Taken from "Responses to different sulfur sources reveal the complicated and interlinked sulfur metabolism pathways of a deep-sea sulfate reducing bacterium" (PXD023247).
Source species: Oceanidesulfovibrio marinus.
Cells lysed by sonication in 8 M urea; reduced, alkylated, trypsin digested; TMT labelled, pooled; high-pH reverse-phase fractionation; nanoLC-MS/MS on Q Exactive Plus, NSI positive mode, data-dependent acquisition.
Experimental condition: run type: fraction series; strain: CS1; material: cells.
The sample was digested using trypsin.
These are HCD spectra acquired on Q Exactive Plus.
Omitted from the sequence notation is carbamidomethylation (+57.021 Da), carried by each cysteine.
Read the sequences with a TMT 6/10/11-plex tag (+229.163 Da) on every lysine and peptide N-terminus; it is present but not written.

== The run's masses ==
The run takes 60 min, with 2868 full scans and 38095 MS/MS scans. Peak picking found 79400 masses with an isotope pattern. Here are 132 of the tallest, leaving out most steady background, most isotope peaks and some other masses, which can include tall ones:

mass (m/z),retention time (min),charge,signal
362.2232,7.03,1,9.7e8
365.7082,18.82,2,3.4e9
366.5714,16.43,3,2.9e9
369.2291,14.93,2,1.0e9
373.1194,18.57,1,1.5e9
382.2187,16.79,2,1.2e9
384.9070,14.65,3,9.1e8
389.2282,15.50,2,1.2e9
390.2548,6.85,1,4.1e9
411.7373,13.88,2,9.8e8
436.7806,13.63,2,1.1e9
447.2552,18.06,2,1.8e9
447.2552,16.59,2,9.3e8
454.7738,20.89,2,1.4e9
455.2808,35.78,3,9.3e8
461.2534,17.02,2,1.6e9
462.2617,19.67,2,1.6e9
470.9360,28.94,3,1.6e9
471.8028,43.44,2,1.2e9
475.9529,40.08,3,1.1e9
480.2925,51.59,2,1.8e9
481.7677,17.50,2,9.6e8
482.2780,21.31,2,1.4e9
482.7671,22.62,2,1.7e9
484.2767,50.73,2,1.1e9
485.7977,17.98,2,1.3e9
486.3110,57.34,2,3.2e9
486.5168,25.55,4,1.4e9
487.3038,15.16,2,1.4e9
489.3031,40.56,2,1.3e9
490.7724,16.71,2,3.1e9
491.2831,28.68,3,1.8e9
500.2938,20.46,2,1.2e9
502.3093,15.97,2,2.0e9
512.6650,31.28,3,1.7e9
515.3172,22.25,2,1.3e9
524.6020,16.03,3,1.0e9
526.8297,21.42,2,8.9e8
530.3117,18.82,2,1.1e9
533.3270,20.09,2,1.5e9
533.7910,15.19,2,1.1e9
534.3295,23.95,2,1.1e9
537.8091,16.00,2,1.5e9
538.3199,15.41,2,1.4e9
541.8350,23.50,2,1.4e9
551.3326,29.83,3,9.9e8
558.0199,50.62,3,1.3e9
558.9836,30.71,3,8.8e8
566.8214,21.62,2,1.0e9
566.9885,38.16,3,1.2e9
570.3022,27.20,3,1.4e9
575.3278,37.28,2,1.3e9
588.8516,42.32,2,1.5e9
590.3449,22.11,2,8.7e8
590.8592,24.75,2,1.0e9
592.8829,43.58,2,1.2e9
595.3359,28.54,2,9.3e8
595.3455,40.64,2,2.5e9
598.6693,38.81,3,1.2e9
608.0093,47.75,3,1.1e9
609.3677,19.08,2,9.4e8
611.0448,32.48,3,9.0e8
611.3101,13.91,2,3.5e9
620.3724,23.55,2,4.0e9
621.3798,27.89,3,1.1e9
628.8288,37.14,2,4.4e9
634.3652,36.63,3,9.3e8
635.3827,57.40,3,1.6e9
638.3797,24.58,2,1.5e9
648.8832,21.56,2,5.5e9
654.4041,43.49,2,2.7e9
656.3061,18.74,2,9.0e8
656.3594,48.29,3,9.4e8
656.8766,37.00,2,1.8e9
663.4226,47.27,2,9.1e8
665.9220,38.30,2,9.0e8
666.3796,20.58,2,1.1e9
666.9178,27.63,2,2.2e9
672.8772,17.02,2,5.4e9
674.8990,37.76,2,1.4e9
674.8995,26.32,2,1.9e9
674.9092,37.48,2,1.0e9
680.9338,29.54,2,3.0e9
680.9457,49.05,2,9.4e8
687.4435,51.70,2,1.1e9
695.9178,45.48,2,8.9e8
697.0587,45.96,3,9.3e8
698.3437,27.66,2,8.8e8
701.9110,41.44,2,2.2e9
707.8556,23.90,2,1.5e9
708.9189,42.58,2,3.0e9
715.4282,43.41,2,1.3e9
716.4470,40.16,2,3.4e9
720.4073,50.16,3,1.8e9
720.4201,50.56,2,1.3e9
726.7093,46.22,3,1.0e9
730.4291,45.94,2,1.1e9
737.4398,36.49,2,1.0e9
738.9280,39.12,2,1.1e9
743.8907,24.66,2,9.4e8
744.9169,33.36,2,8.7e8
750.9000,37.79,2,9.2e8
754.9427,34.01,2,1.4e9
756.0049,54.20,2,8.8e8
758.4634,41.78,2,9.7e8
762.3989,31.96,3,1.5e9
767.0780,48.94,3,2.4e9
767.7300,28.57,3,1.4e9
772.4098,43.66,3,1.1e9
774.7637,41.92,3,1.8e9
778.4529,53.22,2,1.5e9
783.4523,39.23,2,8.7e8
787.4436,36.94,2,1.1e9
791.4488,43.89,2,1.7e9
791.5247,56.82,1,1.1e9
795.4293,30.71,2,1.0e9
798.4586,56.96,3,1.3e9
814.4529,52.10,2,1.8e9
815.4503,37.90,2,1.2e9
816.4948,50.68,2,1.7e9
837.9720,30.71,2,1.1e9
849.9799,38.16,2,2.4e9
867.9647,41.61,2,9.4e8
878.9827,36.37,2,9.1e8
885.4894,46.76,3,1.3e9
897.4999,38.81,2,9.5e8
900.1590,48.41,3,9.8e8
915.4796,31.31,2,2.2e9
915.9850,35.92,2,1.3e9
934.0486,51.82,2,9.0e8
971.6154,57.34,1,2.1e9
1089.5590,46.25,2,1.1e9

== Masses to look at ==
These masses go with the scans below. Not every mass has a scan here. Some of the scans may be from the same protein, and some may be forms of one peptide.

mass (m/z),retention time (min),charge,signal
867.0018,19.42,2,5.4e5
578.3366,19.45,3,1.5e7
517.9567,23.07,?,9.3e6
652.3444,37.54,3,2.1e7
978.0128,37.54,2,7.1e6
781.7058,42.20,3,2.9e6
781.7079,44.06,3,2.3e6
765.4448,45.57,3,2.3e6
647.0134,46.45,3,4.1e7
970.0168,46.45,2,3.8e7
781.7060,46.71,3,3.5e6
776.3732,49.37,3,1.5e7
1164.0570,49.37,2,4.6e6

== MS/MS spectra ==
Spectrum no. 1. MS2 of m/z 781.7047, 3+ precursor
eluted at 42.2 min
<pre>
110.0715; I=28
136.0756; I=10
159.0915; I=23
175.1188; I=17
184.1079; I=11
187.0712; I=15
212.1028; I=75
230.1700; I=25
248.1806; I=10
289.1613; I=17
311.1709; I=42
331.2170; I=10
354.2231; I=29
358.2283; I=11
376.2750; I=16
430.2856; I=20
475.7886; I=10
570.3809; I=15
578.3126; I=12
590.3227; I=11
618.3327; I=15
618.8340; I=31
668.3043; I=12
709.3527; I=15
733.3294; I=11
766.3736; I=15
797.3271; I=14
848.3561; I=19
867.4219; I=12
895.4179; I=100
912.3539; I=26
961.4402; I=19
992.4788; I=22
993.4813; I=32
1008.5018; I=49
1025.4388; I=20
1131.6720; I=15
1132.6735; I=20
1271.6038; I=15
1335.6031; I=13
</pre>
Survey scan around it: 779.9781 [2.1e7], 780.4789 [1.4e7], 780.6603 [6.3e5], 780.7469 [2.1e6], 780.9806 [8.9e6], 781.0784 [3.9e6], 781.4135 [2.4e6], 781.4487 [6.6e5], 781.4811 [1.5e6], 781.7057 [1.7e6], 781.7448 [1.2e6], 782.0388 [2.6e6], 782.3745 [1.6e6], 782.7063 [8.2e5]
ID: QYGMGEIPNVIDSM(ox)QMER, probability 0.50; or QYGMGEIPNVIDSMQM(ox)ER, probability 0.45
Too few site-determining ions to place the modification firmly.
From: CoB--CoM heterodisulfide reductase iron-sulfur subunit A family protein (DQK91_16370, A0A6P1ZHA7)
Peak annotations for the first candidate: b6 at 895.4179, b7 at 1008.5018, int. PNV at 311.1709, y7 at 912.3539, whole tag at 230.1700, y8 at 1025.4388, y7-CH4SO at 848.3561, y8-CH4SO at 961.4402, y1 at 175.1188, b4 at 709.3527, b5 at 766.3736, y11-CH4SO at 1271.6038, y6 at 797.3271, y11 at 1335.6031, y11++ at 668.3043, a6 at 867.4219, b3 at 578.3126, y6-CH4SO at 733.3294, b1 at 358.2283, immonium Y at 136.0756

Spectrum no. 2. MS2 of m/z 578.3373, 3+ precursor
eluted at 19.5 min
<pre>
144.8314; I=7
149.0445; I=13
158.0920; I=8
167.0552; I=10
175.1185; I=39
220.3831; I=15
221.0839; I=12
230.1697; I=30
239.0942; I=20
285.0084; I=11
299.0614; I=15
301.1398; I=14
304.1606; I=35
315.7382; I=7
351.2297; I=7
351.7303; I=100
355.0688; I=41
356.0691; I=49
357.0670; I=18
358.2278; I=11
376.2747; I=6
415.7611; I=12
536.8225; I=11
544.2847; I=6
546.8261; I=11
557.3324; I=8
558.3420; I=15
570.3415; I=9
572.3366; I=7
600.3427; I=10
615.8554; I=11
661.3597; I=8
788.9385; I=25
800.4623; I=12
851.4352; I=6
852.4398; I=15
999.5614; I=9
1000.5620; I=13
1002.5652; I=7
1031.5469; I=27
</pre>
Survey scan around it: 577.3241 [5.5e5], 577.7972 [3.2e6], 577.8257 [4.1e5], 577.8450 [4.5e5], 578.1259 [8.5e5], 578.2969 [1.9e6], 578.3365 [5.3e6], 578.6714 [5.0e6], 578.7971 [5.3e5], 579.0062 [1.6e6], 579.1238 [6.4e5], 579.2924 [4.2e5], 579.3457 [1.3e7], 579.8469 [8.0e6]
ID: KDGAIEASVTQR, probability 0.99
From: CoB--CoM heterodisulfide reductase iron-sulfur subunit A family protein (DQK91_16370, A0A6P1ZHA7)
Peak annotations: b2++ at 351.7303, y1 at 175.1185, whole tag at 230.1697, y10 at 1031.5469, b4++ at 415.7611, b8++ at 615.8554, b6++ at 536.8225, y6 at 661.3597, y1-NH3 at 158.0920, b7++ at 572.3366

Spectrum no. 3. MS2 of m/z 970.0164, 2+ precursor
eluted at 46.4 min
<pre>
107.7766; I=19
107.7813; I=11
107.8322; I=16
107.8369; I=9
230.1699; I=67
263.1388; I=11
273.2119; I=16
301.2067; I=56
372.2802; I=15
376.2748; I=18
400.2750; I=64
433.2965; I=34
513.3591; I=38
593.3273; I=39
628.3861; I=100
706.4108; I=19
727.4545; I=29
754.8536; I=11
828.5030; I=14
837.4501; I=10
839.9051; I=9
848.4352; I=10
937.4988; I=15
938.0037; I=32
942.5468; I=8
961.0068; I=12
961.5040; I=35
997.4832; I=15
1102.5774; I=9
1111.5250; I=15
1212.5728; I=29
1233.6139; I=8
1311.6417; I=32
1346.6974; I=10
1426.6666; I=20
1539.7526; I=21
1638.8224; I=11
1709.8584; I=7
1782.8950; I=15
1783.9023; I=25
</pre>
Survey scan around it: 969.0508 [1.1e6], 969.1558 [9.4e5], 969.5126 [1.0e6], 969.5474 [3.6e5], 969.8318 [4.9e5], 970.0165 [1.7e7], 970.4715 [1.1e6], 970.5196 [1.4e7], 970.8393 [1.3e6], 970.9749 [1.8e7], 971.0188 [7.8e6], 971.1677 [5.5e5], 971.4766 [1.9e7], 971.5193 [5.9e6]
ID: AVLDVTNCMLCGK, probability 0.99
From: CoB--CoM heterodisulfide reductase iron-sulfur subunit A family protein (DQK91_16370, A0A6P1ZHA7)
Peak annotations: b4 at 628.3861, whole tag at 230.1699, b2 at 400.2750, b1 at 301.2067, y3 at 593.3273, b3 at 513.3591, parent-NH3++ at 961.5040, y2 at 433.2965, y9 at 1311.6417, y8 at 1212.5728, b5 at 727.4545, y11 at 1539.7526, y10 at 1426.6666, y4 at 706.4108, y1 at 376.2748, a1 at 273.2119, a2 at 372.2802, y6 at 997.4832, y7 at 1111.5250, b6 at 828.5030, parent-H2O++ at 961.0068, y12 at 1638.8224, y5 at 837.4501, b10 at 1346.6974, b8 at 1102.5774, b7 at 942.5468, b9 at 1233.6139

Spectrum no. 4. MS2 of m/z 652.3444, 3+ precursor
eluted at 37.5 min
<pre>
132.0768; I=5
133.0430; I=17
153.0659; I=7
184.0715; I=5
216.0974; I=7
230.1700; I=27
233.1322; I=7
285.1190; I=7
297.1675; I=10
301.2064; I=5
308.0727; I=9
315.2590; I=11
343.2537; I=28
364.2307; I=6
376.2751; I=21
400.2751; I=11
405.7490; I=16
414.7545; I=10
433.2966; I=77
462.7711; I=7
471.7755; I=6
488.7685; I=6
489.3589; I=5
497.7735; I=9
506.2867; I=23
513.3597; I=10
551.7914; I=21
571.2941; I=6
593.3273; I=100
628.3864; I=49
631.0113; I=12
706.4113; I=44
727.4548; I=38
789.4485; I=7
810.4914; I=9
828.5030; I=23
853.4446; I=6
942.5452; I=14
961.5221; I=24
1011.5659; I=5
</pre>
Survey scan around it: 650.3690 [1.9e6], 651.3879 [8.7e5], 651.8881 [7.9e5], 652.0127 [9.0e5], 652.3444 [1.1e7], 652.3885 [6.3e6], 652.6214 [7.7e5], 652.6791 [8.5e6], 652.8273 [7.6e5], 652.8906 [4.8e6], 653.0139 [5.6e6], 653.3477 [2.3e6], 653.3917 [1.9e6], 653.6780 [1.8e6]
Against scan 3, the neutral mass is about 15.99 Da heavier. Shared peaks include that scan's b4, b5, b6, b7, y1, y2, y3 and y4. Moved by the same mass: scan 3's y5 to 853.4446.
ID: AVLDVTNCM(ox)LCGK, probability 0.99
From: CoB--CoM heterodisulfide reductase iron-sulfur subunit A family protein (DQK91_16370, A0A6P1ZHA7)
Peak annotations: y3 at 593.3273, y2 at 433.2966, b4 at 628.3864, y4 at 706.4113, b5 at 727.4548, whole tag at 230.1700, b6 at 828.5030, y1 at 376.2751, immonium C(cam) at 133.0430, b7 at 942.5452, parent-CH4SO+++ at 631.0113, b2 at 400.2751, b3 at 513.3597, y3++ at 297.1675, b6-H2O at 810.4914, int. CM(ox) at 308.0727, y5-CH4SO at 789.4485, int. TN at 216.0974, y5 at 853.4446, b1 at 301.2064

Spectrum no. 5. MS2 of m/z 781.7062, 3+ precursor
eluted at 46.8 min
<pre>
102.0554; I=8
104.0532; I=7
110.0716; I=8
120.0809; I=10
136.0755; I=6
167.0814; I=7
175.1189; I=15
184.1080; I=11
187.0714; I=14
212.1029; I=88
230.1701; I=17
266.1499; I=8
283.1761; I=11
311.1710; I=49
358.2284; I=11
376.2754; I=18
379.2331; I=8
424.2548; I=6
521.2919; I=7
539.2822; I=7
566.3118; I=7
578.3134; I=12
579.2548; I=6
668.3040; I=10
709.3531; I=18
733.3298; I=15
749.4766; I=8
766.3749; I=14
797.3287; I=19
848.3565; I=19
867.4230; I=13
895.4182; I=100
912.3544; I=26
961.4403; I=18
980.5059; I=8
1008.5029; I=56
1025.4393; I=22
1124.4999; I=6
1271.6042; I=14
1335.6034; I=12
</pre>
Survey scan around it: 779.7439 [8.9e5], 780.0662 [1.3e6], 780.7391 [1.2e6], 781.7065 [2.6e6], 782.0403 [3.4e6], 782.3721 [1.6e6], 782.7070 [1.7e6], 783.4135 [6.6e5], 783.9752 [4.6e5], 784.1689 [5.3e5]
ID: QYGMGEIPNVIDSMQM(ox)ER, probability 0.90; or QYGMGEIPNVIDSM(ox)QMER, probability 0.05
Too few site-determining ions to place the modification firmly.
From: CoB--CoM heterodisulfide reductase iron-sulfur subunit A family protein (DQK91_16370, A0A6P1ZHA7)
Peak annotations for the first candidate: b6 at 895.4182, int. PN at 212.1029, b7 at 1008.5029, int. PNV at 311.1710, y7 at 912.3544, y8 at 1025.4393, y7-CH4SO at 848.3565, y6 at 797.3287, b4 at 709.3531, y8-CH4SO at 961.4403, whole tag at 230.1701, y1 at 175.1189, y6-CH4SO at 733.3298, y11-CH4SO at 1271.6042, int. GE at 187.0714, b5 at 766.3749, a6 at 867.4230, b3 at 578.3134, y11 at 1335.6034, int. PN-CO at 184.1080, b1 at 358.2284, y11++ at 668.3040, immonium E at 102.0554, a7 at 980.5059, b2 at 521.2919, immonium M at 104.0532, int. PNVID at 539.2822, y4 at 579.2548, int. IPNV at 424.2548, immonium Y at 136.0755, y9 at 1124.4999

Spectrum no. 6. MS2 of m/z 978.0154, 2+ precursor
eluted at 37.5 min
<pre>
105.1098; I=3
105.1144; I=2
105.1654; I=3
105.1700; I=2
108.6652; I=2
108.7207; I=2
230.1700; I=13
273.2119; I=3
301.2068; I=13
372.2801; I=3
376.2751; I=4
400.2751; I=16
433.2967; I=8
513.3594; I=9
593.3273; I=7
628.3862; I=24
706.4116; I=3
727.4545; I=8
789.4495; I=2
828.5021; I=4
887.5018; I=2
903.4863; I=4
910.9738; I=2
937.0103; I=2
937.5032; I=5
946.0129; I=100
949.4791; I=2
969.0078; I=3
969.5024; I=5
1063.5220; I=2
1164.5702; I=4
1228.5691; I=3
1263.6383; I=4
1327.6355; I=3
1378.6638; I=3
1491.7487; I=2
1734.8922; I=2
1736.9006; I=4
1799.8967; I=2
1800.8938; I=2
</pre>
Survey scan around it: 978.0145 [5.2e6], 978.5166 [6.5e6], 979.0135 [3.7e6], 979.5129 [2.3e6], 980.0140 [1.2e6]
Same neutral mass as scan 4, at another charge and at about the same time. Shared peaks include that scan's b3, b4, b5, b6, y1, y2, y3 and y4.
ID: AVLDVTNCM(ox)LCGK, probability 0.99
From: CoB--CoM heterodisulfide reductase iron-sulfur subunit A family protein (DQK91_16370, A0A6P1ZHA7)
Peak annotations: parent-CH4SO++ at 946.0129, b4 at 628.3862, b2 at 400.2751, whole tag at 230.1700, b1 at 301.2068, b3 at 513.3594, b5 at 727.4545, y2 at 433.2967, y3 at 593.3273, parent-NH3++ at 969.5024, y9-CH4SO at 1263.6383, y8-CH4SO at 1164.5702, y1 at 376.2751, b6 at 828.5021, y4 at 706.4116, a2 at 372.2801, y9 at 1327.6355, parent-H2O++ at 969.0078, a1 at 273.2119, y10-CH4SO at 1378.6638, y8 at 1228.5691, y11-CH4SO at 1491.7487, y7-CH4SO at 1063.5220, y6-CH4SO at 949.4791, y5-CH4SO at 789.4495

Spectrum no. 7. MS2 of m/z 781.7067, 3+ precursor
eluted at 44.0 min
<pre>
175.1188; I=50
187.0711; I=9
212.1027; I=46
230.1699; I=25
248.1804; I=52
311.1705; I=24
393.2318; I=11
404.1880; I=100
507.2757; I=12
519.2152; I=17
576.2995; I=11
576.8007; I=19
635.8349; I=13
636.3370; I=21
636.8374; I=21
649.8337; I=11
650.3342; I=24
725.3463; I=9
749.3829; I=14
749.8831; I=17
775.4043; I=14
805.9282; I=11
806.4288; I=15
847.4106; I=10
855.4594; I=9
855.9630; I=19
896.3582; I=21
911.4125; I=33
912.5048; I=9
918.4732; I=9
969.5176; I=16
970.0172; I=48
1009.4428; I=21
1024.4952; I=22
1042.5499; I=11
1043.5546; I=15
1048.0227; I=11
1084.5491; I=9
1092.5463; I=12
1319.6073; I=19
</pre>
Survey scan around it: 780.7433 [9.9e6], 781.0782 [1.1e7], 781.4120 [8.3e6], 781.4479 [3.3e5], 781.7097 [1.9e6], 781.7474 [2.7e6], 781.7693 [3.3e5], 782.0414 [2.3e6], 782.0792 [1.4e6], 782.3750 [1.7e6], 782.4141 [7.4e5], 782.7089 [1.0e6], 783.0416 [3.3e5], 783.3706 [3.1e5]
ID: QYGM(ox)GEIPNVIDSMQMER, probability 0.90
From: CoB--CoM heterodisulfide reductase iron-sulfur subunit A family protein (DQK91_16370, A0A6P1ZHA7)
Peak annotations: y1 at 175.1188, b6 at 911.4125, whole tag at 230.1699, int. PNV at 311.1705, b7 at 1024.4952, y7 at 896.3582, y8 at 1009.4428, y11 at 1319.6073, b6-CH4SO at 847.4106, b4 at 725.3463

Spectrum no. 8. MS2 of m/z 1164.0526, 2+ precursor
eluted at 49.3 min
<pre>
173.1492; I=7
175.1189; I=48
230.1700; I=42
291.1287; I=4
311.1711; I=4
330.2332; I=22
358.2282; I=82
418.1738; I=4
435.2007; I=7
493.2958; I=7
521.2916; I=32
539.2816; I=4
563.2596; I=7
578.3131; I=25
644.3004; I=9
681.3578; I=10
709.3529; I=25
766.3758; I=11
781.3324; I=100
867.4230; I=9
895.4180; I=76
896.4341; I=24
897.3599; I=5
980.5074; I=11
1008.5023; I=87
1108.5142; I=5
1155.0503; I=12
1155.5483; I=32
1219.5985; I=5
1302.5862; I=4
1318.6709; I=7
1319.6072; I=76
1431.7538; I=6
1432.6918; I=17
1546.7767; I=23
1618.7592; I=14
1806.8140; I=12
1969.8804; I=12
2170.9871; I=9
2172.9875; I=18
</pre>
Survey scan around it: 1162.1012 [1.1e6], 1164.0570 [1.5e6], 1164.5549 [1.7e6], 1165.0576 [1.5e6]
Against scan 5, this peptide measures about 16.01 Da lighter. Recurring here: that scan's b1, b2, b3, b4, b5, b6, b7 and y1. Shifted by that mass: that scan's y4 to 563.2596, y6 to 781.3324, y9 to 1108.5142, y11 to 1319.6072.
ID: QYGMGEIPNVIDSMQMER, probability 0.99
From: CoB--CoM heterodisulfide reductase iron-sulfur subunit A family protein (DQK91_16370, A0A6P1ZHA7)
Peak annotations: y6 at 781.3324, b7 at 1008.5023, b1 at 358.2282, b6 at 895.4180, y11 at 1319.6072, y1 at 175.1189, whole tag at 230.1700, parent-NH3++ at 1155.5483, b2 at 521.2916, b3 at 578.3131, b4 at 709.3529, b12 at 1546.7767, a1 at 330.2332, y12 at 1432.6918, y14 at 1618.7592, y16 at 1806.8140, y17 at 1969.8804, parent-H2O++ at 1155.0503, a7 at 980.5074, b5 at 766.3758, a4 at 681.3578, a6 at 867.4230, a2 at 493.2958, y3 at 435.2007, b10 at 1318.6709, y4 at 563.2596, b11 at 1431.7538, b9 at 1219.5985, y9 at 1108.5142, y3-NH3 at 418.1738, y11-NH3 at 1302.5862, int. PNV at 311.1711, int. PNVID at 539.2816

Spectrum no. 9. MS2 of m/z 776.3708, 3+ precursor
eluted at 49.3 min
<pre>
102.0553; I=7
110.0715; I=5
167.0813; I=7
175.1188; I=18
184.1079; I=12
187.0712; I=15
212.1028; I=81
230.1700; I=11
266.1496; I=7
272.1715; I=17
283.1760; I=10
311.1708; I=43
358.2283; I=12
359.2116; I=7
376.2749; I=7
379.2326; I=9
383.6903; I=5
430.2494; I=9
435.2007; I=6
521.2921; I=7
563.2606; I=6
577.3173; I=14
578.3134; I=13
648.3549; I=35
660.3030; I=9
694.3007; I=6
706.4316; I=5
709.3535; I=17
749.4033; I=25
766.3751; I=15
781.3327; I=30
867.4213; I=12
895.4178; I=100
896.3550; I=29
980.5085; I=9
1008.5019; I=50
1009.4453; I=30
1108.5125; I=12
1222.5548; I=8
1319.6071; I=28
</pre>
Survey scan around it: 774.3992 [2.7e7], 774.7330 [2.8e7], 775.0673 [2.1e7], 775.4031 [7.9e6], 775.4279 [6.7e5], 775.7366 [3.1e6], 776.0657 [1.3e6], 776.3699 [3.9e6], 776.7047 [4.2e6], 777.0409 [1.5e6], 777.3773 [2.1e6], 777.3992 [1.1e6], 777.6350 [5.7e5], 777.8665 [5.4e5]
Same neutral mass as scan 8, at another charge and at about the same time. Recurring here: scan 8's b6, b7, y1, y3, y4, y6, y9 and y11.
ID: QYGMGEIPNVIDSMQMER, probability 0.99
From: CoB--CoM heterodisulfide reductase iron-sulfur subunit A family protein (DQK91_16370, A0A6P1ZHA7)
Peak annotations: b6 at 895.4178, int. PN at 212.1028, b7 at 1008.5019, int. PNV at 311.1708, y6 at 781.3327, y8 at 1009.4453, y7 at 896.3550, y11 at 1319.6071, y1 at 175.1188, b4 at 709.3535, int. GE at 187.0712, b5 at 766.3751, b3 at 578.3134, b1 at 358.2283, a6 at 867.4213, y9 at 1108.5125, int. PN-CO at 184.1079, whole tag at 230.1700, a7 at 980.5085, y11++ at 660.3030, y10 at 1222.5548, immonium E at 102.0553, b2 at 521.2921, y4 at 563.2606, y5 at 694.3007, y3 at 435.2007

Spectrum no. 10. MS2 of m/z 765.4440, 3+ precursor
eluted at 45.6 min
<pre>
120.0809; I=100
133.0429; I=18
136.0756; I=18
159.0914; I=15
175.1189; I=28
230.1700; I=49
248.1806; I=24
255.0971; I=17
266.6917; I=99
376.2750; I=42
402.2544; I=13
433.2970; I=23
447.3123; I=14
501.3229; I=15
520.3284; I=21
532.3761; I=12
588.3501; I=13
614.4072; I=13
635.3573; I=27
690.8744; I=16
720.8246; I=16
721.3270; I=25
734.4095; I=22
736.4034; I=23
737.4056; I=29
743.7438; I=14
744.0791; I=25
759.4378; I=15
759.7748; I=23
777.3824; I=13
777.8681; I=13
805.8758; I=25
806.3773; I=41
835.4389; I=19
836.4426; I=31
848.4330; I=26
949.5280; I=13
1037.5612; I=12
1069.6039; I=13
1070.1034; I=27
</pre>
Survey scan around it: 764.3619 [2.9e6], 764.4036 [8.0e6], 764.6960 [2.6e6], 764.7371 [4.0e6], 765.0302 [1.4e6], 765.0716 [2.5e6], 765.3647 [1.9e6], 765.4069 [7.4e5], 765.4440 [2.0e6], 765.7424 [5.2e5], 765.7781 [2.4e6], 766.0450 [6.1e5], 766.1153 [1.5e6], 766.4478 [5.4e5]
ID: TAVLATGFELTSINDKR, probability 0.90
From: CoB--CoM heterodisulfide reductase iron-sulfur subunit A family protein (DQK91_16370, A0A6P1ZHA7)
Peak annotations: immonium F at 120.0809, y2++ at 266.6917, whole tag at 230.1700, y1 at 175.1189, parent-H2O+++ M+1 at 759.7748, b3 at 501.3229, parent-H2O+++ at 759.4378, y8++ at 588.3501, b2 at 402.2544, b4 at 614.4072, y2 at 532.3761

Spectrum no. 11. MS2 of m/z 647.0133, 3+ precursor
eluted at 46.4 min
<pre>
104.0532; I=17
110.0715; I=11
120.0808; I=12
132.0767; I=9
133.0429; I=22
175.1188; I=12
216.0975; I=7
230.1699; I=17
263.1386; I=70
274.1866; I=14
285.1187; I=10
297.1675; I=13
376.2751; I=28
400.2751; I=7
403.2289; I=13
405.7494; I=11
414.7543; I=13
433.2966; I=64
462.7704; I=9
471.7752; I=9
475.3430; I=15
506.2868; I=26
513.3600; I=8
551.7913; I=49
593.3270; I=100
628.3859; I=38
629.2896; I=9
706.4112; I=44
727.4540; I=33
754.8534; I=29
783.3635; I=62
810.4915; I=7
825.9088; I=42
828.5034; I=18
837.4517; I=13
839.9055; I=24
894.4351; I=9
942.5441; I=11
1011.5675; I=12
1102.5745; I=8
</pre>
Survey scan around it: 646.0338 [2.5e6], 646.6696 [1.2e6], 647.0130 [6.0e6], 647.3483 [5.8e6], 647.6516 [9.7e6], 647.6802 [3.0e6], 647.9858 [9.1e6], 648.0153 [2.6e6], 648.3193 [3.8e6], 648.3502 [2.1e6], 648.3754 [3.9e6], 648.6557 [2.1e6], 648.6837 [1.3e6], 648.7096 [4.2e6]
Same neutral mass as scan 3, at another charge and at about the same time. Recurring here: that scan's b6, b7, b8, y1, y2, y3, y4 and y5.
ID: AVLDVTNCMLCGK, probability 0.99
From: CoB--CoM heterodisulfide reductase iron-sulfur subunit A family protein (DQK91_16370, A0A6P1ZHA7)
Peak annotations: y3 at 593.3270, y2 at 433.2966, y4 at 706.4112, b4 at 628.3859, b5 at 727.4540, y1 at 376.2751, immonium C(cam) at 133.0429, b6 at 828.5034, whole tag at 230.1699, immonium M at 104.0532, y5 at 837.4517, y3++ at 297.1675, b7 at 942.5441, b8 at 1102.5745, b3 at 513.3600, int. TN at 216.0975, b6-H2O at 810.4915, b2 at 400.2751

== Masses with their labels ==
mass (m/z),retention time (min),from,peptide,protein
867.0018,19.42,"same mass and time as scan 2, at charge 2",KDGAIEASVTQR,CoB--CoM heterodisulfide reductase iron-sulfur subunit A family protein (A0A6P1ZHA7)
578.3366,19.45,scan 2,KDGAIEASVTQR,CoB--CoM heterodisulfide reductase iron-sulfur subunit A family protein (A0A6P1ZHA7)
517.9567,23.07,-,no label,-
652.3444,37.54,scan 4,AVLDVTNCM(ox)LCGK,CoB--CoM heterodisulfide reductase iron-sulfur subunit A family protein (A0A6P1ZHA7)
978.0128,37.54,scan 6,AVLDVTNCM(ox)LCGK,CoB--CoM heterodisulfide reductase iron-sulfur subunit A family protein (A0A6P1ZHA7)
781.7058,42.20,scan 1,QYGMGEIPNVIDSM(ox)QMER (site uncertain),CoB--CoM heterodisulfide reductase iron-sulfur subunit A family protein (A0A6P1ZHA7)
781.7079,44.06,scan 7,QYGM(ox)GEIPNVIDSMQMER,CoB--CoM heterodisulfide reductase iron-sulfur subunit A family protein (A0A6P1ZHA7)
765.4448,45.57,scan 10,TAVLATGFELTSINDKR,CoB--CoM heterodisulfide reductase iron-sulfur subunit A family protein (A0A6P1ZHA7)
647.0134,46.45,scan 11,AVLDVTNCMLCGK,CoB--CoM heterodisulfide reductase iron-sulfur subunit A family protein (A0A6P1ZHA7)
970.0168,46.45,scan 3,AVLDVTNCMLCGK,CoB--CoM heterodisulfide reductase iron-sulfur subunit A family protein (A0A6P1ZHA7)
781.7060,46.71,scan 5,QYGMGEIPNVIDSMQM(ox)ER (site uncertain),CoB--CoM heterodisulfide reductase iron-sulfur subunit A family protein (A0A6P1ZHA7)
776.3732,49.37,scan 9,QYGMGEIPNVIDSMQMER,CoB--CoM heterodisulfide reductase iron-sulfur subunit A family protein (A0A6P1ZHA7)
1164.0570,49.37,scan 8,QYGMGEIPNVIDSMQMER,CoB--CoM heterodisulfide reductase iron-sulfur subunit A family protein (A0A6P1ZHA7)

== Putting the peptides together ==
- Scans 1, 2, 3, 4, 5, 6, 7, 8, 9, 10 and 11: 4 peptides of CoB--CoM heterodisulfide reductase iron-sulfur subunit A family protein (DQK91_16370, A0A6P1ZHA7). These scans cover residues 91-102, 151-163 and 188-222 of its 454 residues.